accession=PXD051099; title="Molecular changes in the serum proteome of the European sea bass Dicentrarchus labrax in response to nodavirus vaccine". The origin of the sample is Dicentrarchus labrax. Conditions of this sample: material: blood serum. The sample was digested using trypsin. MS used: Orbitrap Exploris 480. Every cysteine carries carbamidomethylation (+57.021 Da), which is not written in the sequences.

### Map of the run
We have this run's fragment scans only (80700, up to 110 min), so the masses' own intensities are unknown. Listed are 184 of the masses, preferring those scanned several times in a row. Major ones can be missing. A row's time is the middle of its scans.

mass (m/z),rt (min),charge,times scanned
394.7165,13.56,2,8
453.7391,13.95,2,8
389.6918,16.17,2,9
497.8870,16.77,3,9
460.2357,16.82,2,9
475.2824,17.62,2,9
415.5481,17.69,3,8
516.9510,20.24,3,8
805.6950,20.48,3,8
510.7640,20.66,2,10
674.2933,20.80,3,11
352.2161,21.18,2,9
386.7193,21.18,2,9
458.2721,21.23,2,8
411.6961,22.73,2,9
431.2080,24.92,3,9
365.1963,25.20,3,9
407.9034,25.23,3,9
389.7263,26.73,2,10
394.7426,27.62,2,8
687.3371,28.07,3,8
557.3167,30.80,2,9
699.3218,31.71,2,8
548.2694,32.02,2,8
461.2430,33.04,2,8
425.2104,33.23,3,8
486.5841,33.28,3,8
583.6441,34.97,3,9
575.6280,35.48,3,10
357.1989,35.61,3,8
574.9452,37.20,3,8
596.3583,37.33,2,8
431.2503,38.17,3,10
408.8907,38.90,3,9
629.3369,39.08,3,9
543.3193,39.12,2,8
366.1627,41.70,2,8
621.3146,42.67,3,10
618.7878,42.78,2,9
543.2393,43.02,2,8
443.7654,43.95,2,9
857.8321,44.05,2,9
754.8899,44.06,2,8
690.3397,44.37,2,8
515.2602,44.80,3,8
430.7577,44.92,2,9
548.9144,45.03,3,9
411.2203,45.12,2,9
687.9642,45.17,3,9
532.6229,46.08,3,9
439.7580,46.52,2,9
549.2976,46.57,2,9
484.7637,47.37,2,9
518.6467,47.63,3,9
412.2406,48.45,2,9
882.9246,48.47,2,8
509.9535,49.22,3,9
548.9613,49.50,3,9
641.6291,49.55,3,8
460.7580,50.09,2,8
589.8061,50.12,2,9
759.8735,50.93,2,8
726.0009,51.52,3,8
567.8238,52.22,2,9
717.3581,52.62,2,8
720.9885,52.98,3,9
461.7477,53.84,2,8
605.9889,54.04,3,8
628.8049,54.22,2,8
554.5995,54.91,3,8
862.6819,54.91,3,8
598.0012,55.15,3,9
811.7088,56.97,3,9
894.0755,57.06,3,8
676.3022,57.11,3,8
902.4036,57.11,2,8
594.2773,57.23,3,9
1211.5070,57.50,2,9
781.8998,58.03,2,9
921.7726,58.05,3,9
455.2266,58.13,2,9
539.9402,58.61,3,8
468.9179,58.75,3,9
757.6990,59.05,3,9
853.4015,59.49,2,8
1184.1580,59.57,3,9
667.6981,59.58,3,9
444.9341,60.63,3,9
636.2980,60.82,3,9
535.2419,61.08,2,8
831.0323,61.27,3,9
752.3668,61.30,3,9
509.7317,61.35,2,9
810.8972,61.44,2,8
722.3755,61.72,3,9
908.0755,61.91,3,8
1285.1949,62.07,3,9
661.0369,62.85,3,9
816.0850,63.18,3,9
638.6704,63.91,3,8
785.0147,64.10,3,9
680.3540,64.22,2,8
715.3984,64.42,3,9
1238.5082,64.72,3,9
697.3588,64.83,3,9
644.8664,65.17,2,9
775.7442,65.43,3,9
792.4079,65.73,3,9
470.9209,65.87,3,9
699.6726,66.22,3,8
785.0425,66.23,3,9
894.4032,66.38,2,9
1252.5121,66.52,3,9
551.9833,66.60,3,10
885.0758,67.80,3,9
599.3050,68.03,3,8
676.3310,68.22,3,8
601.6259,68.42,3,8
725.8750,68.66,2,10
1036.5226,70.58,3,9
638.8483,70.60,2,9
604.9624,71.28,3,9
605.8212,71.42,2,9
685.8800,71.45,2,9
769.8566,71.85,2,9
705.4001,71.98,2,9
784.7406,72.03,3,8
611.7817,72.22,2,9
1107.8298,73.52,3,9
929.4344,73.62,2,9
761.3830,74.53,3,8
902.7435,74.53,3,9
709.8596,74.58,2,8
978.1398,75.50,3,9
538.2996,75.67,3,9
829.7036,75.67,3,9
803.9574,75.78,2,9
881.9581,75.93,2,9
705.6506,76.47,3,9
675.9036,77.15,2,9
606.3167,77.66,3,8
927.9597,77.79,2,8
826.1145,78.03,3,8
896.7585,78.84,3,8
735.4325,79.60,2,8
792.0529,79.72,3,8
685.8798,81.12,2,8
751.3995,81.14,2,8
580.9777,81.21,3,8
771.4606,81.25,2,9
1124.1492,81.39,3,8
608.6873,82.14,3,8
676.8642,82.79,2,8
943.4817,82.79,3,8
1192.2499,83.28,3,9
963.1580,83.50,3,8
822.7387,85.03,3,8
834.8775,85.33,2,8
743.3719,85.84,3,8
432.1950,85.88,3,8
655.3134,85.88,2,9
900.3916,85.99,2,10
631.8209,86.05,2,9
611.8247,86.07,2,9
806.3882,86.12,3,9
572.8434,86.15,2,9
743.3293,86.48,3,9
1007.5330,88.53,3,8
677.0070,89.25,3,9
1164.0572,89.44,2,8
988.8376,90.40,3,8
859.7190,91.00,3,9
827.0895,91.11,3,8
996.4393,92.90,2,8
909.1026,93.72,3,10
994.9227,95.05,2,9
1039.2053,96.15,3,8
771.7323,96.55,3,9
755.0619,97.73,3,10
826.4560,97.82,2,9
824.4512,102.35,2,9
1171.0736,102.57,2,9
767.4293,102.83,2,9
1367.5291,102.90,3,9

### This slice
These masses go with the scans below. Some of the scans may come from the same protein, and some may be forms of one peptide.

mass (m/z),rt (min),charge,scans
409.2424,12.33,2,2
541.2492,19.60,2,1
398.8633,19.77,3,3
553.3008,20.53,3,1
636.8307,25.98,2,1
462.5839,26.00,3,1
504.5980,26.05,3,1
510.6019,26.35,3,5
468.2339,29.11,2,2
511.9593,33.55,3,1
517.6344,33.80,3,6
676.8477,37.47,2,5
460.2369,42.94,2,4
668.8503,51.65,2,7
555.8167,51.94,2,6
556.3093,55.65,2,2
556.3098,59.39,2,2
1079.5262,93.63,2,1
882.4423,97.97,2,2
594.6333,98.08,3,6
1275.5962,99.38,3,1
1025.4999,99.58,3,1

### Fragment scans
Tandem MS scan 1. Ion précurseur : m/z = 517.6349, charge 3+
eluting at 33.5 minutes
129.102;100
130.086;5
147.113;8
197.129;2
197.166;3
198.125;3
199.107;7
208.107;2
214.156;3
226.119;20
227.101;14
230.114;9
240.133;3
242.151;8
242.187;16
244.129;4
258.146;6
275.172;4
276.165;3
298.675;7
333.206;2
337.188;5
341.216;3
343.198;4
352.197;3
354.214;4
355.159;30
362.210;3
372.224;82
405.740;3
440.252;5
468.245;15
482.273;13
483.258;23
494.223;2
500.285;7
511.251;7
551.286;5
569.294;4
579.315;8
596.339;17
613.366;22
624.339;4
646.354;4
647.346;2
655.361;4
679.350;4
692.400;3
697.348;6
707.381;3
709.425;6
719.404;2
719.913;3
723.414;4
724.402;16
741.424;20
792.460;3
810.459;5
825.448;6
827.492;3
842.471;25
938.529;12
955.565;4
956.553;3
What each peak is: {"y(1)+ +K": 147.113, "y(2)+ +Q": 275.172, "y(3)+ +P": 372.224, "y(4)+ +Q": 500.285, "y(5)+ +I": 613.366, "y(6)+ +Q": 741.424, "y(7)+ +T": 842.471, "y(8)+ +I": 955.565, "y(11)++ +PEQ": 655.361, "y(12)++ +K": 719.404, "b(2)+ +LK": 242.187, "b(5)+ +PEQ": 596.339, "b(5)++": 298.675, "b(6)+ +I": 709.425, "b(7)++ +T": 405.740, "b(8)+ +Q": 938.529, "y(1)-H2O+": 129.102, "y(1)-NH3+": 130.086, "y(2)-NH3+": 258.146, "y(3)-H2O+": 354.214, "y(4)-H2O+": 482.273, "y(4)-NH3+": 483.258, "y(6)-NH3+": 724.402, "y(7)-NH3+": 825.448, "y(11)-H2O++": 646.354, "b(5)-NH3+": 579.315, "b(6)-NH3+": 692.400, "b(7)-H2O+": 792.460, "internal-QP-CO": 198.125, "internal-PE-CO": 199.107, "internal-QI-CO": 214.156, "internal-QP": 226.119, "internal-PE": 227.101, "internal-TQ": 230.114, "internal-QI": 242.151, "internal-QIT": 343.198, "internal-PEQ": 355.159, "internal-PEQI": 468.245, "internal-PEQIT": 569.294, "internal-PEQITQ": 697.348, "y(12)++ isotope": 719.913}
Peptide call: LKPEQITQIQPQK
Est. probability: 99%
Source protein: Integrin beta (LOC127368572, A0A8P4G446)

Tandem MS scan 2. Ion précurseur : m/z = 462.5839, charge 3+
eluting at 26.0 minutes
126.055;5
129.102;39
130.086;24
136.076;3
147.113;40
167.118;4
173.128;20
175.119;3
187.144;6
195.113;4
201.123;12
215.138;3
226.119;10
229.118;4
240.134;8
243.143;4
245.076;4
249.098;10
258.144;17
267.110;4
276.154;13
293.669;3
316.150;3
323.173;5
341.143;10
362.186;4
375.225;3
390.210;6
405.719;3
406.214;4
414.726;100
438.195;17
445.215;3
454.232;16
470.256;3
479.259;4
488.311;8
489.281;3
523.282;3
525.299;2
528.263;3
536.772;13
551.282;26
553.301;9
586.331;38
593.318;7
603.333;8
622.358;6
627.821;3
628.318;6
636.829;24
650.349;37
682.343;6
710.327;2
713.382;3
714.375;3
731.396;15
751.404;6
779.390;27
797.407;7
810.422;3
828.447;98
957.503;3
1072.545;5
What each peak is: {"y(1)+ +R": 175.119, "y(3)+ +TN": 390.210, "y(4)+ +V": 489.281, "y(5)+ +P": 586.331, "y(5)++": 293.669, "y(8)+ +ENK": 957.503, "y(8)++": 479.259, "y(9)+ +D": 1072.545, "y(9)++": 536.772, "y(10)++ +I": 593.318, "y(11)++ +S": 636.829, "b(2)+ +IS": 201.123, "y(8)-H2O++": 470.256, "y(9)-NH3++": 528.263, "y(11)-H2O++": 627.821, "y(11)-NH3++": 628.318, "a(2)+": 173.128}
Peptide call: ISIDENKPVTNR
Est. probability: 99%
Source protein: Integrin beta (LOC127368572, A0A8P4G446)

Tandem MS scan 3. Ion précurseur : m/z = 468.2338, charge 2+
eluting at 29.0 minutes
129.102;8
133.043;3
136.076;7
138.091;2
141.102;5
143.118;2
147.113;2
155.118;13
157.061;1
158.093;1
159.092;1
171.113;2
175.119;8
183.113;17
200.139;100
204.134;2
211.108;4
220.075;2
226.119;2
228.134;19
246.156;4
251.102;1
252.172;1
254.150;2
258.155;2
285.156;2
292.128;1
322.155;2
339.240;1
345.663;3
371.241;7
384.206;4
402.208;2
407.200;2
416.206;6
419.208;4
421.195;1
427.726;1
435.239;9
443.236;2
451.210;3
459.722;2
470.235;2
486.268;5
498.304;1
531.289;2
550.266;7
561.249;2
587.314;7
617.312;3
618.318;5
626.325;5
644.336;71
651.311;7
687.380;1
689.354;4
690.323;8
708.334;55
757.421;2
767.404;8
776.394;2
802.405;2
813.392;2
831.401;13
What each peak is: {"y(1)+ +R": 175.119, "y(2)+ +M[+15.9949]": 322.155, "y(3)+ +L": 435.239, "y(4)+ +D": 550.266, "y(5)+ +T": 651.311, "y(6)+ +G": 708.334, "b(2)+ +NL": 228.134, "b(3)+ +G": 285.156, "y(1)-NH3+": 158.093, "y(2)-CH4SO+": 258.155, "y(3)-CH4SO+": 371.241, "y(4)-CH4SO+": 486.268, "y(5)-CH4SO+": 587.314, "y(6)-CH4SO+": 644.336, "y(6)-H2O+": 690.323, "y(6)-H2O++": 345.663, "y(7)-CH4SO+": 757.421, "y(7)-H2O++": 402.208, "b(2)-NH3+": 211.108, "a(2)+": 200.139, "prec-NH3++": 459.722, "internal-LG-CO": 143.118, "internal-LG": 171.113}
Peptide call: NLGTDLM[+15.9949]R
Est. probability: 99%
Source protein: Integrin beta (LOC127368572, A0A8P4G446)

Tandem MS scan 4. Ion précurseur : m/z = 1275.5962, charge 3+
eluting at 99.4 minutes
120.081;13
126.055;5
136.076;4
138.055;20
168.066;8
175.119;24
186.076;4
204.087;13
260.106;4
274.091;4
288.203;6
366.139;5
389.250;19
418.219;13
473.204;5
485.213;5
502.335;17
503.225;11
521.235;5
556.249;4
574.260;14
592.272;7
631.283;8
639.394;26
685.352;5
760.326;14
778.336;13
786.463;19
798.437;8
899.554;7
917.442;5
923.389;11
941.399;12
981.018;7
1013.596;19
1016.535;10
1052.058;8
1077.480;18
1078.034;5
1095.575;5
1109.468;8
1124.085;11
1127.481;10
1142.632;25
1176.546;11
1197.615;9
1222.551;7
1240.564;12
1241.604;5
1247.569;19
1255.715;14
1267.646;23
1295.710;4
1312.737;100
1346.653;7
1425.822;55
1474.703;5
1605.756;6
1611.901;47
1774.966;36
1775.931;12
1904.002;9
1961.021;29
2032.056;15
What each peak is: {"y(1)+ +R": 175.119, "y(3)+ +GW": 418.219, "y(7)+": 917.442, "y(8)+ +C": 1077.480, "y(9)+ +V": 1176.546, "y(11)+ +VA": 1346.653, "y(12)+ +Q": 1474.703, "y(13)+ +M": 1605.756, "b(6)+": 685.352, "b(7)+ +I": 798.437, "immonium F": 120.081}
Peptide call: LVSEQQISENLDSSEGGFDAIMQVAVCEEQIGWR
Est. probability: 90%
Source protein: Integrin beta (LOC127368572, A0A8P4G446)

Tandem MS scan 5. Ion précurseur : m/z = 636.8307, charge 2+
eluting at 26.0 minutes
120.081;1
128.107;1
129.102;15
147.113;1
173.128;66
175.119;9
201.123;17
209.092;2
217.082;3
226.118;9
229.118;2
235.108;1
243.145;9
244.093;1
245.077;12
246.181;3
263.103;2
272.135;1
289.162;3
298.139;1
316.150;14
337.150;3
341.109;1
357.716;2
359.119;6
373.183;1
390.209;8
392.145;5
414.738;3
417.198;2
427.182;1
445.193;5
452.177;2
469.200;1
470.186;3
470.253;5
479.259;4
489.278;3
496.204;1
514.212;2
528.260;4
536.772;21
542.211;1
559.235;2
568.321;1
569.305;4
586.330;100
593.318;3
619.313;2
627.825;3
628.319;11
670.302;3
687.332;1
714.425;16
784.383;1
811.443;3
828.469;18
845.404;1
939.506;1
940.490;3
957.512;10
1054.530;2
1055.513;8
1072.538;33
Relative to scan 2, the neutral mass is about 113.08 Da lighter. Shared peaks include that scan's y(3)+, y(4)+, y(5)+, y(8)+, y(8)++, y(9)+, y(9)++ and y(10)++.
What each peak is: {"y(1)+ +R": 175.119, "y(2)+ +N": 289.162, "y(3)+ +T": 390.209, "y(4)+ +V": 489.278, "y(5)+ +P": 586.330, "y(6)+ +K": 714.425, "y(6)++": 357.716, "y(7)+ +N": 828.469, "y(7)++": 414.738, "y(8)+ +E": 957.512, "y(8)++": 479.259, "y(9)+ +D": 1072.538, "y(9)++": 536.772, "y(10)++ +I": 593.318, "b(2)+ +SI": 201.123, "b(3)+ +D": 316.150, "b(4)+ +E": 445.193, "b(5)+ +N": 559.235, "b(6)+ +K": 687.332, "b(7)+ +P": 784.383, "y(2)-NH3+": 272.135, "y(3)-NH3+": 373.183, "y(5)-H2O+": 568.321, "y(5)-NH3+": 569.305, "y(7)-NH3+": 811.443, "y(8)-H2O+": 939.506, "y(8)-NH3+": 940.490, "y(8)-H2O++": 470.253, "y(9)-H2O+": 1054.530, "y(9)-NH3+": 1055.513, "y(9)-NH3++": 528.260, "b(3)-H2O+": 298.139, "b(4)-H2O+": 427.182, "b(5)-NH3+": 542.211, "b(6)-NH3+": 670.302, "a(2)+": 173.128, "a(4)+": 417.198, "prec-H2O++": 627.825, "prec-NH3++": 628.319, "internal-DE-CO": 217.082, "internal-ID": 229.118, "internal-NK": 243.145, "internal-EN": 244.093, "internal-DE": 245.077, "internal-DEN-H2O": 341.109, "internal-DEN": 359.119}
Peptide call: SIDENKPVTNR
Est. probability: 99%
Source protein: Integrin beta (LOC127368572, A0A8P4G446)

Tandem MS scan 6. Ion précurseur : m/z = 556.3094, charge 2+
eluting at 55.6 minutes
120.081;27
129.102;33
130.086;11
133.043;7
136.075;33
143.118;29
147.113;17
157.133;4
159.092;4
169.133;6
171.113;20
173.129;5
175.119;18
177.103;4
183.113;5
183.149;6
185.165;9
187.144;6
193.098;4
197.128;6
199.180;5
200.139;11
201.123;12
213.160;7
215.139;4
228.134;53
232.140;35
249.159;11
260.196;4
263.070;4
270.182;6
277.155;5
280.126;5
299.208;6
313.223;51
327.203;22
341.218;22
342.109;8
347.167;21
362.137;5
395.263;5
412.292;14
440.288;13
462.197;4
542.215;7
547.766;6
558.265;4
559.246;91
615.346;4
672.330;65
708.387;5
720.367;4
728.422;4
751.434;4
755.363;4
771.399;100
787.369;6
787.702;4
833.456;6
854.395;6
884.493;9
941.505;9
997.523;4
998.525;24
What each peak is: {"y(1)+ +R": 175.119, "y(2)+ +G": 232.140, "y(3)+ +D": 347.167, "y(4)+ +N[+0.9840]": 462.197, "y(5)+ +P": 559.246, "y(5)++": 280.126, "y(6)+ +L": 672.330, "y(7)+ +V": 771.399, "y(9)+ +GI": 941.505, "y(10)+ +G": 998.525, "b(2)+ +LG": 171.113, "b(3)+ +G": 228.134, "b(4)+ +I": 341.218, "b(5)+ +V": 440.288, "y(5)-NH3+": 542.215, "a(2)+": 143.118, "a(3)+": 200.139, "a(4)+": 313.223, "a(5)+": 412.292, "internal-IV-CO": 185.165, "internal-IV": 213.160, "internal-GIV": 270.182, "internal-GGIV": 327.203}
Peptide call: LGGIVLPN[+0.9840]DGR
Est. probability: 99%
Source protein: Integrin beta (LOC127368572, A0A8P4G446)

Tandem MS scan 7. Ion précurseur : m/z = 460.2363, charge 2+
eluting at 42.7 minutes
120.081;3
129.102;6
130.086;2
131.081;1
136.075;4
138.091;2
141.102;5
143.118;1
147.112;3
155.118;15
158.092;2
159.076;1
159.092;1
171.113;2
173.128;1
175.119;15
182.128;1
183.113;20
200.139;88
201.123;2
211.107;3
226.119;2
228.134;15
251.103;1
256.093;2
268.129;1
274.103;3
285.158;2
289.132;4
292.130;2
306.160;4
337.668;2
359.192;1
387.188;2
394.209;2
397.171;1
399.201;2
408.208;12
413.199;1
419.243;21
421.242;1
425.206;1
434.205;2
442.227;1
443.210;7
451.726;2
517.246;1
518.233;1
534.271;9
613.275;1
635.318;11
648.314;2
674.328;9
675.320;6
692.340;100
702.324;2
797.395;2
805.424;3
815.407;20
Against scan 3, the neutral mass is about 15.99 Da lighter. The peaks in common include that scan's b(2)+, b(3)+ and y(1)+. Moved by the same mass: scan 3's y(2)+ to 306.160, y(3)+ to 419.243, y(4)+ to 534.271, y(5)+ to 635.318, y(6)+ to 692.340.
What each peak is: {"y(1)+ +R": 175.119, "y(2)+ +M": 306.160, "y(3)+ +L": 419.243, "y(4)+ +D": 534.271, "y(5)+ +T": 635.318, "y(6)+ +G": 692.340, "y(7)+ +L": 805.424, "b(2)+ +NL": 228.134, "b(3)+ +G": 285.158, "y(1)-NH3+": 158.092, "y(2)-NH3+": 289.132, "y(4)-NH3+": 517.246, "y(6)-H2O+": 674.328, "y(6)-H2O++": 337.668, "y(7)-H2O++": 394.209, "b(2)-NH3+": 211.107, "b(3)-NH3+": 268.129, "a(2)+": 200.139, "prec-NH3++": 451.726, "internal-GT-CO": 131.081, "internal-LG-CO": 143.118, "internal-GT": 159.076, "internal-LG": 171.113, "internal-GTD-H2O": 256.093, "internal-GTD": 274.103, "internal-LGTD": 387.188}
Peptide call: NLGTDLMR
Est. probability: 99%
Source protein: Integrin beta (LOC127368572, A0A8P4G446)

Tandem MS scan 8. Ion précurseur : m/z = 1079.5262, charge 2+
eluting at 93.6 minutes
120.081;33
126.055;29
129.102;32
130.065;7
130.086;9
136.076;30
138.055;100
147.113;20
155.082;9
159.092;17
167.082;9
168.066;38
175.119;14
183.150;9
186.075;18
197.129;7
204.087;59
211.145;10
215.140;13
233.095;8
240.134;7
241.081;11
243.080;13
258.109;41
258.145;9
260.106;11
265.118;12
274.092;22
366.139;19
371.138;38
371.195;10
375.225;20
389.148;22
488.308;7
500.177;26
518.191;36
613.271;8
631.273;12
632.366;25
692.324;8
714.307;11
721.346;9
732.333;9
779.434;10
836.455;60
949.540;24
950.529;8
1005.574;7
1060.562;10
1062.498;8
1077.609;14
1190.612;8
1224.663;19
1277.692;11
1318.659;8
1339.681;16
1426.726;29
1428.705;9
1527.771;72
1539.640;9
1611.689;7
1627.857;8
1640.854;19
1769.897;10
What each peak is: {"y(1)+ +K": 147.113, "y(3)+ +VE": 375.225, "y(4)+ +I": 488.308, "y(6)+ +GS": 632.366, "y(7)+ +F": 779.434, "y(8)+ +G": 836.455, "y(9)+ +I": 949.540, "y(10)+ +Q": 1077.609, "y(11)+ +F": 1224.663, "y(12)+ +D": 1339.681, "y(13)+ +S": 1426.726, "y(14)+ +T": 1527.771, "y(15)+ +I": 1640.854, "y(16)+ +E": 1769.897, "b(3)+ +EMQ": 389.148, "b(4)+ +E": 518.191, "b(5)+ +I": 631.273, "b(6)+ +T": 732.333, "y(1)-H2O+": 129.102, "y(1)-NH3+": 130.086, "y(2)-H2O+": 258.145, "y(10)-NH3+": 1060.562, "b(2)-H2O+": 243.080, "b(3)-H2O+": 371.138, "b(4)-H2O+": 500.177, "b(5)-H2O+": 613.271, "b(6)-H2O+": 714.307, "a(2)+": 233.095, "internal-IT-H2O": 197.129, "internal-IT": 215.140, "internal-QE": 258.109, "internal-MQ": 260.106, "internal-QEI": 371.195, "immonium F": 120.081}
Peptide call: EMQEITSDFQIGFGSIVEK
Est. probability: 99%
Source protein: Integrin beta (LOC127368572, A0A8P4G446)

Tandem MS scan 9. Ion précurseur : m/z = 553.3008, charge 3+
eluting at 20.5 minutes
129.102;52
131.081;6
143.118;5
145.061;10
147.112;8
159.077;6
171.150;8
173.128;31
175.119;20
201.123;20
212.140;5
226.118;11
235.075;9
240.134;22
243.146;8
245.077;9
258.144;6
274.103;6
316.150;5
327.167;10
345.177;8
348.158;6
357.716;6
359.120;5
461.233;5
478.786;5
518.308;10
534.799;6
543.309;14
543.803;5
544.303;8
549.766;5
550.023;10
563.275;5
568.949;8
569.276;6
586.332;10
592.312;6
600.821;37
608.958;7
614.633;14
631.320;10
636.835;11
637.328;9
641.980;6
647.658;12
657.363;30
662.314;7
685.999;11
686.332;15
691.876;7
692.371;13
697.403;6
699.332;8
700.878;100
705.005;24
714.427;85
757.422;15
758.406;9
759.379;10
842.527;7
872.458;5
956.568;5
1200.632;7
What each peak is: {"y(1)+ +K": 147.112, "y(4)+ +TNR": 518.308, "y(6)+ +PV": 714.427, "y(6)++": 357.716, "y(7)+ +K": 842.527, "y(8)+ +N": 956.568, "y(8)++": 478.786, "y(9)++ +E": 543.309, "y(10)+ +D": 1200.632, "y(10)++": 600.821, "y(11)++ +I": 657.363, "y(12)++ +S": 700.878, "y(13)++ +I": 757.422, "b(2)+ +GS": 145.061, "b(3)+ +I": 258.144, "b(4)+ +S": 345.177, "y(1)-H2O+": 129.102, "y(6)-NH3+": 697.403, "y(9)-NH3++": 534.799, "y(10)-NH3++": 592.312, "y(12)-H2O++": 691.876, "y(12)-NH3++": 692.371, "b(3)-H2O+": 240.134, "b(4)-H2O+": 327.167, "internal-SI-CO": 173.128, "internal-SI": 201.123, "internal-NK": 243.146, "internal-DE": 245.077, "internal-SID": 316.150, "internal-DEN": 359.120}
Peptide call: GSISIDENKPVTNRK
Est. probability: 99%
Source protein: Integrin beta (LOC127368572, A0A8P4G446)

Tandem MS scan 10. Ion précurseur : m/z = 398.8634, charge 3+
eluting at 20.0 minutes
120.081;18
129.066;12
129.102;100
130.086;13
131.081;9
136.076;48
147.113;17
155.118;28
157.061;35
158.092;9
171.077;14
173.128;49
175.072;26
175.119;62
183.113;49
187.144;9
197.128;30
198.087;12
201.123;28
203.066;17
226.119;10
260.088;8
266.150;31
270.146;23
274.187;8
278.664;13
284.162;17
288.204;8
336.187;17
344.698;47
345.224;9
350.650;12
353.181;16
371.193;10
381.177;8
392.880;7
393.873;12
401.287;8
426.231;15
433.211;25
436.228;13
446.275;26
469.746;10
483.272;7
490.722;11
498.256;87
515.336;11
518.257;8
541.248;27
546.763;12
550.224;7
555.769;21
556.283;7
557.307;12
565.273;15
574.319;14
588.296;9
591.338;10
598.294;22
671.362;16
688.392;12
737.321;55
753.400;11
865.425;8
What each peak is: {"y(1)+ +R": 175.119, "y(3)+ +FN": 436.228, "y(4)+ +E": 565.273, "y(6)+ +GD": 737.321, "y(7)+ +K": 865.425, "y(7)++": 433.211, "y(8)++ +D": 490.722, "y(9)++ +T": 541.248, "y(1)-NH3+": 158.092, "b(2)-H2O+": 197.128, "b(5)-NH3+": 498.256, "a(2)+": 187.144, "immonium F": 120.081}
Peptide call: LTDKGDEFNR
Est. probability: 99%
Source protein: Integrin beta (LOC127368572, A0A8P4G446)

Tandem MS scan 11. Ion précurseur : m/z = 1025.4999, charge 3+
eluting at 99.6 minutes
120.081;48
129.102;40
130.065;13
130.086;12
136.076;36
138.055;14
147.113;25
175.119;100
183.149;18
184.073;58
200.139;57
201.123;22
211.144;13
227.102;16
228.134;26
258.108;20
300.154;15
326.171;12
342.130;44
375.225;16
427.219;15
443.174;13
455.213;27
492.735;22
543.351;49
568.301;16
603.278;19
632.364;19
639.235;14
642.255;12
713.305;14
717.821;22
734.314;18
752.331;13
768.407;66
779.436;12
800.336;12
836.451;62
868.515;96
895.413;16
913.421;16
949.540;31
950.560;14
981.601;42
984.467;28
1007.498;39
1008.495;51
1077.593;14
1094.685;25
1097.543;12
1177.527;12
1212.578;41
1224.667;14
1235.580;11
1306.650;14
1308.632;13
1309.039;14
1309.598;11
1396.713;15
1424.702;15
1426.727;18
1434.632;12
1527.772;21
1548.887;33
Against scan 8, the neutral mass is about 916.44 Da heavier. Recurring here: scan 8's y(6)+, y(7)+, y(8)+, y(9)+, y(10)+, y(11)+, y(13)+ and y(14)+. Moved by the same mass: scan 8's b(4)+ to 1434.632 (b(12)+ here).
What each peak is: {"y(1)+ +K": 147.113, "y(3)+ +VE": 375.225, "y(6)+ +GSI": 632.364, "y(7)+ +F": 779.436, "y(8)+ +G": 836.451, "y(9)+ +I": 949.540, "y(10)+ +Q": 1077.593, "y(11)+ +F": 1224.667, "y(13)+ +SD": 1426.727, "y(14)+ +T": 1527.772, "b(2)+ +NL": 228.134, "b(10)+": 1177.527, "b(12)+ +QE": 1434.632, "b(12)++": 717.821, "y(1)-H2O+": 129.102, "y(1)-NH3+": 130.086, "a(2)+": 200.139, "immonium F": 120.081}
Peptide call: NLGTDLMREM[+15.9949]QEITSDFQIGFGSIVEK
Est. probability: 60%
Not ruled out: NLGTDLM[+15.9949]REMQEITSDFQIGFGSIVEK (40%)
Source protein: Integrin beta (LOC127368572, A0A8P4G446)

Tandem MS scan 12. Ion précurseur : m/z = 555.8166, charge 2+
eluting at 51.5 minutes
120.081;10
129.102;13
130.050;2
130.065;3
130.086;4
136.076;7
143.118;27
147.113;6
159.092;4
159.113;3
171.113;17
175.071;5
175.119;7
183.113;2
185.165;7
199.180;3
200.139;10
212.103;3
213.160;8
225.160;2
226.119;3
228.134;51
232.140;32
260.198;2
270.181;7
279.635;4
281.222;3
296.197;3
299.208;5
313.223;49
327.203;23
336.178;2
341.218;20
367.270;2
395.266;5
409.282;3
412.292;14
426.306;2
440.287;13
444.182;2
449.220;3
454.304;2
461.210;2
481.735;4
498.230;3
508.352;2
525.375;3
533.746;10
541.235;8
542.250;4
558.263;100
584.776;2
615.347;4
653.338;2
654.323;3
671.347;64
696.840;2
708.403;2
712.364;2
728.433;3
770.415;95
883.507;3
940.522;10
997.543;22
Against scan 6, this peptide measures about 0.99 Da lighter. Recurring here: scan 6's b(2)+, b(3)+, b(4)+, b(5)+, y(1)+ and y(2)+. Shifted by that mass, divided by the ion's charge: scan 6's y(4)+ to 461.210, y(5)+ to 558.263, y(5)++ to 279.635, y(6)+ to 671.347, y(7)+ to 770.415.
What each peak is: {"y(1)+ +R": 175.119, "y(2)+ +G": 232.140, "y(4)+ +ND": 461.210, "y(5)+ +P": 558.263, "y(5)++": 279.635, "y(6)+ +L": 671.347, "y(6)++": 336.178, "y(7)+ +V": 770.415, "y(8)+ +I": 883.507, "y(9)+ +G": 940.522, "y(10)+ +G": 997.543, "b(2)+ +LG": 171.113, "b(3)+ +G": 228.134, "b(4)+ +I": 341.218, "b(5)+ +V": 440.287, "y(4)-NH3+": 444.182, "y(5)-NH3+": 541.235, "y(6)-H2O+": 653.338, "y(6)-NH3+": 654.323, "a(2)+": 143.118, "a(3)+": 200.139, "a(4)+": 313.223, "a(5)+": 412.292, "internal-IV-CO": 185.165, "internal-PN": 212.103, "internal-IV": 213.160, "internal-GIV": 270.181, "internal-GGIV": 327.203}
Peptide call: LGGIVLPNDGR
Est. probability: 99%
Source protein: Integrin beta (LOC127368572, A0A8P4G446)

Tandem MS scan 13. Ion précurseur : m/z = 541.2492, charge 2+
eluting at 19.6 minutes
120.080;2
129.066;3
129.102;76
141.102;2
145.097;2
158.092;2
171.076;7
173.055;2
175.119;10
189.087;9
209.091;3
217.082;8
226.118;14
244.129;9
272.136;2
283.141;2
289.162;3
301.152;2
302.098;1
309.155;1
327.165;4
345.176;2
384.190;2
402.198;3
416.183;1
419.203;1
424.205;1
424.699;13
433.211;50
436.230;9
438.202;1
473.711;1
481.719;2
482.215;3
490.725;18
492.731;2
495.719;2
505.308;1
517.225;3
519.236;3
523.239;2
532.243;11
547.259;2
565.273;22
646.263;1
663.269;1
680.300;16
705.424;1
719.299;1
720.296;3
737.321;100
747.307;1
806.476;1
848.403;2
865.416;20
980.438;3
Compared with scan 10, the neutral mass is about 113.08 Da lighter. Shared peaks include scan 10's y(1)+, y(3)+, y(4)+, y(6)+, y(7)+, y(7)++ and y(8)++.
What each peak is: {"y(1)+ +R": 175.119, "y(2)+ +N": 289.162, "y(3)+ +F": 436.230, "y(4)+ +E": 565.273, "y(4)++": 283.141, "y(5)+ +D": 680.300, "y(6)+ +G": 737.321, "y(7)+ +K": 865.416, "y(7)++": 433.211, "y(8)+ +D": 980.438, "y(8)++": 490.725, "b(2)+ +TD": 217.082, "b(3)+ +K": 345.176, "b(4)+ +G": 402.198, "b(5)+ +D": 517.225, "b(6)+ +E": 646.263, "y(1)-NH3+": 158.092, "y(2)-NH3+": 272.136, "y(3)-NH3+": 419.203, "y(4)-H2O+": 547.259, "y(5)-NH3+": 663.269, "y(6)-NH3+": 720.296, "y(7)-H2O++": 424.205, "y(7)-NH3++": 424.699, "y(8)-H2O++": 481.719, "y(8)-NH3++": 482.215, "b(3)-H2O+": 327.165, "b(4)-H2O+": 384.190, "a(2)+": 189.087, "prec-H2O++": 532.243, "internal-GD": 173.055, "internal-DK": 244.129, "internal-DKG": 301.152, "internal-GDE": 302.098, "immonium F": 120.080}
Peptide call: TDKGDEFNR
Est. probability: 99%
Source protein: Integrin beta (LOC127368572, A0A8P4G446)

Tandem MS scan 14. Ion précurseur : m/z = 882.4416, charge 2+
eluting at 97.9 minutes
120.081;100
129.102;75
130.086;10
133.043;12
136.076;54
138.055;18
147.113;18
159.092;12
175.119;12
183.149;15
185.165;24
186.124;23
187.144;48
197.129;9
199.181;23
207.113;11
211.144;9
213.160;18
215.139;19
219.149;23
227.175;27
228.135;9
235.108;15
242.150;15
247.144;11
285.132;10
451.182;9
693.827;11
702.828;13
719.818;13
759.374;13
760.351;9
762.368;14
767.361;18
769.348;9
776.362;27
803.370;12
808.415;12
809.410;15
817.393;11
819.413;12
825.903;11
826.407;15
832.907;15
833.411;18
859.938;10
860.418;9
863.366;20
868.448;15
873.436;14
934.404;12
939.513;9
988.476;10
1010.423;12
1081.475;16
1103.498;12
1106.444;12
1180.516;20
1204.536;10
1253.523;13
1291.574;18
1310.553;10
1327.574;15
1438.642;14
What each peak is: {"y(1)+ +K": 147.113, "y(8)+": 860.418, "y(10)+ +AG": 988.476, "y(11)+ +D": 1103.498, "y(12)+ +T": 1204.536, "y(13)+ +S": 1291.574, "y(14)+ +F": 1438.642, "y(14)++": 719.818, "y(15)++ +V": 769.348, "y(16)++ +L": 825.903, "b(2)+ +LL": 227.175, "y(1)-H2O+": 129.102, "y(1)-NH3+": 130.086, "y(2)-H2O+": 186.124, "y(15)-H2O++": 760.351, "y(16)-NH3++": 817.393, "a(2)+": 199.181, "prec-H2O++": 873.436, "internal-FSTD": 451.182, "immonium F": 120.081, "y(16)++ isotope": 826.407}
Peptide call: LLVFSTDAGFHFAGD[-18.0106]GK
Est. probability: 70%
Source protein: Integrin beta (LOC127368572, A0A8P4G446), if the peptide is right

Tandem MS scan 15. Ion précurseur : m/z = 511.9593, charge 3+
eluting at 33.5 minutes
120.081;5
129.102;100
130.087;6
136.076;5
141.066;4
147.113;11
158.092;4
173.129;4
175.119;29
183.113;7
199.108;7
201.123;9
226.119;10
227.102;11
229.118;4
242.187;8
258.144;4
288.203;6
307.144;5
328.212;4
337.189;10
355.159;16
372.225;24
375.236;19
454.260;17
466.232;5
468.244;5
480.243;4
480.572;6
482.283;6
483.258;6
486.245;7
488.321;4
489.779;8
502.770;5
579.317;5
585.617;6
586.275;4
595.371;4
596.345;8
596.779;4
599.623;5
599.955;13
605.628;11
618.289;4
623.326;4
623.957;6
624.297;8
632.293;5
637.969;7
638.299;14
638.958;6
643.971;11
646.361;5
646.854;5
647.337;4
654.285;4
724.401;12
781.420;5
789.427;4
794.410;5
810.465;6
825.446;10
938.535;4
Relative to scan 1, the neutral mass is about 17.03 Da lighter. Recurring here: scan 1's b(2)+, b(5)+, b(8)+, y(1)+ and y(3)+. Shifted by that mass, divided by the ion's charge: that scan's y(4)+ to 483.258, y(6)+ to 724.401, y(7)+ to 825.446, y(11)++ to 646.854.
What each peak is: {"y(1)+ +K": 147.113, "y(3)+ +PQ": 372.225, "y(4)+ +Q[-17.0265]": 483.258, "y(6)+ +QI": 724.401, "y(7)+ +T": 825.446, "y(11)++": 646.854, "b(2)+ +LK": 242.187, "b(5)+ +PEQ": 596.345, "b(8)+ +ITQ": 938.535, "y(1)-H2O+": 129.102, "y(1)-NH3+": 130.087, "y(2)-NH3+": 258.144, "y(4)-NH3+": 466.232, "b(5)-NH3+": 579.317}
Peptide call: LKPEQITQIQ[-17.0265]PQK
Est. probability: 65%
Not ruled out: LKPEQITQ[-17.0265]IQPQK (10%)
Source protein: Integrin beta (LOC127368572, A0A8P4G446), if the peptide is right

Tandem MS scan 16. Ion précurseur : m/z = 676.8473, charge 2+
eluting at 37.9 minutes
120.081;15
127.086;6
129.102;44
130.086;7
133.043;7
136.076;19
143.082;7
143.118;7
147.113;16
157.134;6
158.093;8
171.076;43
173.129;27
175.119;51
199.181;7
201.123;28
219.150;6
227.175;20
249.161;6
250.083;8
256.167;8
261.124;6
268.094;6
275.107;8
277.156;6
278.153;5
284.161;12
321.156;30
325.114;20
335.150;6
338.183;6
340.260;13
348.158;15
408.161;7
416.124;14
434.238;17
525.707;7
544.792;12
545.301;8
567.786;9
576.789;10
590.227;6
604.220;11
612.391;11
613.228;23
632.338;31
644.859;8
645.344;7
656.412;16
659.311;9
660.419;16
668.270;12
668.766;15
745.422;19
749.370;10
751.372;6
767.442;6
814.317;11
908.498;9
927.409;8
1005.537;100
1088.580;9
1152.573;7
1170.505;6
What each peak is: {"y(1)+ +R": 175.119, "y(5)+": 545.301, "y(6)+ +S": 632.338, "y(7)+ +I": 745.422, "y(9)+ +PY": 1005.537, "y(10)+ +M[+15.9949]": 1152.573, "y(10)++": 576.789, "b(2)+ +TV": 201.123, "b(3)+ +M[+15.9949]": 348.158, "y(1)-NH3+": 158.093, "y(10)-CH4SO+": 1088.580, "y(10)-CH4SO++": 544.792, "y(10)-H2O++": 567.786, "b(3)-CH4SO+": 284.161, "a(2)+": 173.129, "internal-M[+15.9949]PY": 408.161, "immonium Y": 136.076}
Peptide call: TVM[+15.9949]PYISTTPAR
Est. probability: 99%
Source protein: Integrin beta (LOC127368572, A0A8P4G446)

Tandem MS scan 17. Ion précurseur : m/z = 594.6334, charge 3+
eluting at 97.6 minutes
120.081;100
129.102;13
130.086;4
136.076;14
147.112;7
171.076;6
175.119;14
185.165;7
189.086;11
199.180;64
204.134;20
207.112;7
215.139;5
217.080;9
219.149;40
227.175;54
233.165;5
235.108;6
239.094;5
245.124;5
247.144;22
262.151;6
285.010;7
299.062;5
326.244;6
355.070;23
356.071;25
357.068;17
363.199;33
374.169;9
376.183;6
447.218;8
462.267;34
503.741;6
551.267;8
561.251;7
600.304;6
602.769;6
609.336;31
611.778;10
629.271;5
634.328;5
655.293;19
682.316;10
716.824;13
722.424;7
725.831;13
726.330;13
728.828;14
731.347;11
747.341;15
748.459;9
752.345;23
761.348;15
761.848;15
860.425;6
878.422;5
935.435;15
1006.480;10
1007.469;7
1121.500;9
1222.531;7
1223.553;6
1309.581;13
What each peak is: {"y(1)+ +K": 147.112, "y(2)+ +G": 204.134, "y(4)+ +GD": 376.183, "y(5)+ +A": 447.218, "y(7)+ +HF": 731.347, "y(8)+ +F": 878.422, "y(9)+ +G": 935.435, "y(10)+ +A": 1006.480, "y(10)++": 503.741, "y(11)+ +D": 1121.500, "y(11)++": 561.251, "y(12)++ +T": 611.778, "y(13)+ +S": 1309.581, "y(13)++": 655.293, "y(14)++ +F": 728.828, "b(2)+ +LL": 227.175, "b(3)+ +V": 326.244, "y(1)-H2O+": 129.102, "y(1)-NH3+": 130.086, "y(12)-H2O++": 602.769, "a(2)+": 199.180, "internal-ST-H2O": 171.076, "internal-ST": 189.086, "internal-FS-CO": 207.112, "internal-TD": 217.080, "internal-VF-CO": 219.149, "internal-FS": 235.108, "internal-VF": 247.144, "immonium F": 120.081}
Peptide call: LLVFSTDAGFHFAGDGK
Est. probability: 99%
Source protein: Integrin beta (LOC127368572, A0A8P4G446)

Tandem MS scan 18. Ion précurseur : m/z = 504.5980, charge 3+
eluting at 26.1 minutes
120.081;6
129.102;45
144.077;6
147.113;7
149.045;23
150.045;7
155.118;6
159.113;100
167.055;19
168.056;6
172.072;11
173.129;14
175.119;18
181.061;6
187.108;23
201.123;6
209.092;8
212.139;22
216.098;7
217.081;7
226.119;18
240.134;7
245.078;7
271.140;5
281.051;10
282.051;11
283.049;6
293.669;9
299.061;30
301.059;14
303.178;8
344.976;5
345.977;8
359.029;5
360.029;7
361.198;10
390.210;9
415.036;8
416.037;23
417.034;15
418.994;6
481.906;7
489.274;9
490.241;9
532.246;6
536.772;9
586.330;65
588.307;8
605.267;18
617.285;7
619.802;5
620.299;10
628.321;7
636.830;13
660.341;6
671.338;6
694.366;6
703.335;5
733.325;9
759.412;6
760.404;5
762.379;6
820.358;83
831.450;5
What each peak is: {"y(1)+ +R": 175.119, "y(3)+ +TN": 390.210, "y(4)+ +V": 489.274, "y(5)+ +P": 586.330, "y(5)++": 293.669, "y(9)++": 536.772, "y(11)++ +SI": 636.830, "b(3)+ +GS[-18.0106]I": 240.134, "y(11)-NH3++": 628.321, "a(3)+": 212.139}
Peptide call: GS[-18.0106]ISIDENKPVTNR
Est. probability: 35%
Source protein: Integrin beta (LOC127368572, A0A8P4G446), if the peptide is right

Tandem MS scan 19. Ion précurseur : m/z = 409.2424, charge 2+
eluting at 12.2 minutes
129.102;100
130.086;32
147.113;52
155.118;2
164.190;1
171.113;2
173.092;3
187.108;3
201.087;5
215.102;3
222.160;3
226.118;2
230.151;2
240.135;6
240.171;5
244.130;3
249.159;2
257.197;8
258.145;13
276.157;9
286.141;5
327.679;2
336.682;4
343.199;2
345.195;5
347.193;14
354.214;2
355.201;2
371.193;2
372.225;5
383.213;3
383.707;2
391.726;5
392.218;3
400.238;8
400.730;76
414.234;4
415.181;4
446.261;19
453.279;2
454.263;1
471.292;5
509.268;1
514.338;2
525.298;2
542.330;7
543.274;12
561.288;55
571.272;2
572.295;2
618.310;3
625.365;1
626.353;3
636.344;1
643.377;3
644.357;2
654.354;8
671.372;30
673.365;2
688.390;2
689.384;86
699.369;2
What each peak is: {"y(1)+ +K": 147.113, "y(2)+ +E": 276.157, "y(3)+ +A": 347.193, "y(4)+ +V": 446.261, "y(5)+ +D": 561.288, "y(6)+ +K": 689.384, "y(6)++": 345.195, "b(2)+ +KK": 257.197, "b(3)+ +D": 372.225, "b(4)+ +V": 471.292, "b(5)+ +A": 542.330, "b(6)+ +E": 671.372, "y(1)-H2O+": 129.102, "y(1)-NH3+": 130.086, "y(2)-H2O+": 258.145, "y(5)-H2O+": 543.274, "y(6)-NH3++": 336.682, "b(2)-NH3+": 240.171, "b(3)-H2O+": 354.214, "b(3)-NH3+": 355.201, "b(4)-H2O+": 453.279, "b(4)-NH3+": 454.263, "b(6)-NH3++": 327.679, "a(5)+": 514.338, "a(6)+": 643.377, "prec-H2O++": 400.238, "prec-NH3++": 400.730, "internal-VA": 171.113, "internal-AE-CO": 173.092, "internal-DV-CO": 187.108, "internal-AE": 201.087, "internal-DV": 215.102, "internal-KD": 244.130, "internal-DVA": 286.141, "internal-KDV": 343.199, "internal-KDVA": 414.234, "internal-DVAE": 415.181}
Peptide call: KKDVAEK
Est. probability: 99%
Source protein: Integrin beta (LOC127368572, A0A8P4G446)

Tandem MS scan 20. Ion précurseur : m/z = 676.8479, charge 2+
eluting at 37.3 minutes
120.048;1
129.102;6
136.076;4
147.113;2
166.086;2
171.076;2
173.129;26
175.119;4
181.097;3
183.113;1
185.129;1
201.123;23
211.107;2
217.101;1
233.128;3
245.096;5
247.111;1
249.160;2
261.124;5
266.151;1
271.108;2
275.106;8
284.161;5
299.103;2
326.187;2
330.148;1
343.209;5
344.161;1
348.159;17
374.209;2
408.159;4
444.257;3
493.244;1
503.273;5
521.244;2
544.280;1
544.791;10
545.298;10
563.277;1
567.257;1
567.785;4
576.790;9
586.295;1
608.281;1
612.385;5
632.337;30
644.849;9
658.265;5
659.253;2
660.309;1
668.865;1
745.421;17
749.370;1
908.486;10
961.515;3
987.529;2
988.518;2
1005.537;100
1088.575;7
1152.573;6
Same precursor as scan 16. The peaks in common include that scan's b(2)+, b(3)+, y(1)+, y(6)+, y(7)+, y(9)+, y(10)+ and y(10)++.
What each peak is: {"y(1)+ +R": 175.119, "y(3)+ +PA": 343.209, "y(4)+ +T": 444.257, "y(6)+ +ST": 632.337, "y(7)+ +I": 745.421, "y(8)+ +Y": 908.486, "y(9)+ +P": 1005.537, "y(9)++": 503.273, "y(10)+ +M[+15.9949]": 1152.573, "y(10)++": 576.790, "b(2)+ +TV": 201.123, "b(3)+ +M[+15.9949]": 348.159, "b(5)+ +PY": 608.281, "y(9)-H2O+": 987.529, "y(9)-NH3+": 988.518, "y(10)-CH4SO+": 1088.575, "y(10)-CH4SO++": 544.791, "y(10)-H2O++": 567.785, "b(2)-H2O+": 183.113, "b(3)-CH4SO+": 284.161, "b(3)-H2O+": 330.148, "b(5)-CH4SO+": 544.280, "a(2)+": 173.129, "prec-CH4SO++": 644.849, "internal-M[+15.9949]P-CO": 217.101, "internal-PY-CO": 233.128, "internal-M[+15.9949]P": 245.096, "internal-VM[+15.9949]": 247.111, "internal-PY": 261.124, "internal-PYI": 374.209, "internal-M[+15.9949]PY": 408.159, "internal-M[+15.9949]PYI": 521.244, "immonium Y": 136.076}
Peptide call: TVM[+15.9949]PYISTTPAR
Est. probability: 99%
Source protein: Integrin beta (LOC127368572, A0A8P4G446)

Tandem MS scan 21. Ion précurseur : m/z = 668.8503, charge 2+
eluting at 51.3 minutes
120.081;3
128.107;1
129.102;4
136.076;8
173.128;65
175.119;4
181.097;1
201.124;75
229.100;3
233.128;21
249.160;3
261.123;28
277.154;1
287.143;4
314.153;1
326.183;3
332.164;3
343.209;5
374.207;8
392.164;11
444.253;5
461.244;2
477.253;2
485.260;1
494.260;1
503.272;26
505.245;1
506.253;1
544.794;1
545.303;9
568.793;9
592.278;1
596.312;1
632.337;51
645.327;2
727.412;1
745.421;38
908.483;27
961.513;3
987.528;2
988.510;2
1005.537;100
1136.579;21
Compared with scan 16, this peptide measures about 15.99 Da lighter. Recurring here: scan 16's b(2)+, y(1)+, y(5)+, y(6)+, y(7)+ and y(9)+. Shifted by that mass, divided by the ion's charge: scan 16's b(3)+ to 332.164, y(10)+ to 1136.579, y(10)++ to 568.793.
What each peak is: {"y(1)+ +R": 175.119, "y(3)+ +PA": 343.209, "y(4)+ +T": 444.253, "y(5)+ +T": 545.303, "y(6)+ +S": 632.337, "y(7)+ +I": 745.421, "y(8)+ +Y": 908.483, "y(9)+ +P": 1005.537, "y(9)++": 503.272, "y(10)+ +M": 1136.579, "y(10)++": 568.793, "b(2)+ +TV": 201.124, "b(3)+ +M": 332.164, "b(5)+ +PY": 592.278, "y(3)-NH3+": 326.183, "y(7)-H2O+": 727.412, "y(9)-H2O+": 987.528, "y(9)-NH3+": 988.510, "b(3)-H2O+": 314.153, "a(2)+": 173.128, "internal-MP": 229.100, "internal-PY-CO": 233.128, "internal-YI-CO": 249.160, "internal-PY": 261.123, "internal-YI": 277.154, "internal-PYI": 374.207, "internal-MPY": 392.164, "internal-MPYI": 505.245, "immonium Y": 136.076}
Peptide call: TVMPYISTTPAR
Est. probability: 99%
Source protein: Integrin beta (LOC127368572, A0A8P4G446)

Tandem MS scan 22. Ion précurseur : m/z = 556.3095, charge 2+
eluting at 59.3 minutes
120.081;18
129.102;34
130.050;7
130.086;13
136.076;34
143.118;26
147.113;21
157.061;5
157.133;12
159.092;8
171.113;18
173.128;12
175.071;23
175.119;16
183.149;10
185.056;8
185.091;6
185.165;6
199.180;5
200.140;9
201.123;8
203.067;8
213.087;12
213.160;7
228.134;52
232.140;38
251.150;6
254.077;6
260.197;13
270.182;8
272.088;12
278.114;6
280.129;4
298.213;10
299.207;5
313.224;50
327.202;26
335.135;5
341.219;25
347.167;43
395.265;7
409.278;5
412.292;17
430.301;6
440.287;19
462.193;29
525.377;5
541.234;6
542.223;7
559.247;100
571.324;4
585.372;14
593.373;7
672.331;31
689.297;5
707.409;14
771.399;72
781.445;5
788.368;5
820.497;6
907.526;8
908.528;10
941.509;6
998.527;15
Same precursor as scan 6, but 4 min later. Recurring here: that scan's y(3)+, y(4)+, y(5)+, y(5)++, y(6)+, y(7)+, y(9)+ and y(10)+.
What each peak is: {"y(1)+ +R": 175.119, "y(2)+ +G": 232.140, "y(3)+ +D": 347.167, "y(4)+ +N[+0.9840]": 462.193, "y(5)+ +P": 559.247, "y(5)++": 280.129, "y(6)+ +L": 672.331, "y(7)+ +V": 771.399, "y(9)+ +GI": 941.509, "y(10)+ +G": 998.527, "b(2)+ +LG": 171.113, "b(3)+ +G": 228.134, "b(4)+ +I": 341.219, "b(5)+ +V": 440.287, "y(5)-H2O+": 541.234, "y(5)-NH3+": 542.223, "a(2)+": 143.118, "a(3)+": 200.140, "a(4)+": 313.224, "a(5)+": 412.292, "internal-PN[+0.9840]-CO": 185.091, "internal-IV-CO": 185.165, "internal-PN[+0.9840]": 213.087, "internal-IV": 213.160, "internal-GIV": 270.182, "internal-GGIV": 327.202}
Peptide call: LGGIVLPN[+0.9840]DGR
Est. probability: 99%
Source protein: Integrin beta (LOC127368572, A0A8P4G446)

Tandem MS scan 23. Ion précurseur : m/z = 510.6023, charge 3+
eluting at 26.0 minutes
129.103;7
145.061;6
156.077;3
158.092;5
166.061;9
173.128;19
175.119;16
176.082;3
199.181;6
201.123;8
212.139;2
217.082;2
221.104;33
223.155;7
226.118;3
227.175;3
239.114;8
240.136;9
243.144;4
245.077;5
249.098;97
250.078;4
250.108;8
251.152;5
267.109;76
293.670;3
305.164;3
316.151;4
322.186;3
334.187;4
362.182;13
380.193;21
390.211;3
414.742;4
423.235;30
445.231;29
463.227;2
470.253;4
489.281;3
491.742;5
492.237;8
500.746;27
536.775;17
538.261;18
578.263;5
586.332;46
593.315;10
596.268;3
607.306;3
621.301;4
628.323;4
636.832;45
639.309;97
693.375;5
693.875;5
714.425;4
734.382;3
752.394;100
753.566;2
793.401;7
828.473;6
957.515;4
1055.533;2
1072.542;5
Compared with scan 9, this peptide measures about 128.10 Da lighter. Recurring here: that scan's b(2)+. Shifted by that mass, divided by the ion's charge: scan 9's y(4)+ to 390.211 (y(3)+ here), y(6)+ to 586.332 (y(5)+ here), y(6)++ to 293.670 (y(5)++ here), y(7)+ to 714.425 (y(6)+ here), y(8)+ to 828.473 (y(7)+ here).
What each peak is: {"y(1)+ +R": 175.119, "y(3)+ +TN": 390.211, "y(4)+ +V": 489.281, "y(5)+ +P": 586.332, "y(5)++": 293.670, "y(6)+ +K": 714.425, "y(7)+ +N": 828.473, "y(7)++": 414.742, "y(8)+ +E": 957.515, "y(9)+ +D": 1072.542, "y(9)++": 536.775, "y(10)++ +I": 593.315, "y(11)++ +S": 636.832, "y(12)++ +I": 693.375, "b(2)+ +GS": 145.061, "y(1)-NH3+": 158.092, "y(8)-H2O++": 470.253, "y(11)-NH3++": 628.323, "b(3)-H2O+": 240.136, "internal-SID": 316.151, "y(12)++ isotope": 693.875}
Peptide call: GSISIDENKPVTNR
Est. probability: 99%
Source protein: Integrin beta (LOC127368572, A0A8P4G446)
Probable co-eluting peptide: EHITDTFR [z=2] - b(2)+ 267.109, y(2)+ 322.186, b(3)+ 380.193, y(3)+ 423.235, y(4)+ 538.261, b(5)+ 596.268, y(5)+ 639.309, y(6)+ 752.394

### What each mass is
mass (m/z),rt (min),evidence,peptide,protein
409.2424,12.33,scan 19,KKDVAEK,Integrin beta (A0A8P4G446)
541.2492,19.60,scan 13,TDKGDEFNR,Integrin beta (A0A8P4G446)
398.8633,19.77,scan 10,LTDKGDEFNR,Integrin beta (A0A8P4G446)
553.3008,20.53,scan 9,GSISIDENKPVTNRK,Integrin beta (A0A8P4G446)
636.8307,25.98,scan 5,SIDENKPVTNR,Integrin beta (A0A8P4G446)
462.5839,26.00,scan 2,ISIDENKPVTNR,Integrin beta (A0A8P4G446)
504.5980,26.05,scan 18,GS[-18.0106]ISIDENKPVTNR (only a guess),"Integrin beta (A0A8P4G446), if the peptide is right"
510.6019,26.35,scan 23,GSISIDENKPVTNR,Integrin beta (A0A8P4G446)
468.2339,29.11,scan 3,NLGTDLM[+15.9949]R,Integrin beta (A0A8P4G446)
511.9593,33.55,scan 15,LKPEQITQIQ[-17.0265]PQK (uncertain),"Integrin beta (A0A8P4G446), if the peptide is right"
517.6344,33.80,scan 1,LKPEQITQIQPQK,Integrin beta (A0A8P4G446)
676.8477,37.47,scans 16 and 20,TVM[+15.9949]PYISTTPAR,Integrin beta (A0A8P4G446)
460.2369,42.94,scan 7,NLGTDLMR,Integrin beta (A0A8P4G446)
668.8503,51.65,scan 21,TVMPYISTTPAR,Integrin beta (A0A8P4G446)
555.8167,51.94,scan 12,LGGIVLPNDGR,Integrin beta (A0A8P4G446)
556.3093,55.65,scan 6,LGGIVLPN[+0.9840]DGR,Integrin beta (A0A8P4G446)
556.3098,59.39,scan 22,LGGIVLPN[+0.9840]DGR,Integrin beta (A0A8P4G446)
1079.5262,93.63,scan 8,EMQEITSDFQIGFGSIVEK,Integrin beta (A0A8P4G446)
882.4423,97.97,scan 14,LLVFSTDAGFHFAGD[-18.0106]GK (uncertain),"Integrin beta (A0A8P4G446), if the peptide is right"
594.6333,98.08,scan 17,LLVFSTDAGFHFAGDGK,Integrin beta (A0A8P4G446)
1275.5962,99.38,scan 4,LVSEQQISENLDSSEGGFDAIMQVAVCEEQIGWR,Integrin beta (A0A8P4G446)
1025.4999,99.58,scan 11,NLGTDLMREM[+15.9949]QEITSDFQIGFGSIVEK (site uncertain),Integrin beta (A0A8P4G446)

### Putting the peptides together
- Scans 1, 2, 3, 4, 5, 6, 7, 8, 9, 10, 11, 12, 13, 16, 17, 19, 20, 21, 22 and 23: 15 peptides of Integrin beta (LOC127368572, A0A8P4G446). These scans cover residues 108-141, 187-225, 248-291 and 296-323 of its 755 residues. Scans 14, 15 and 18 may belong here too.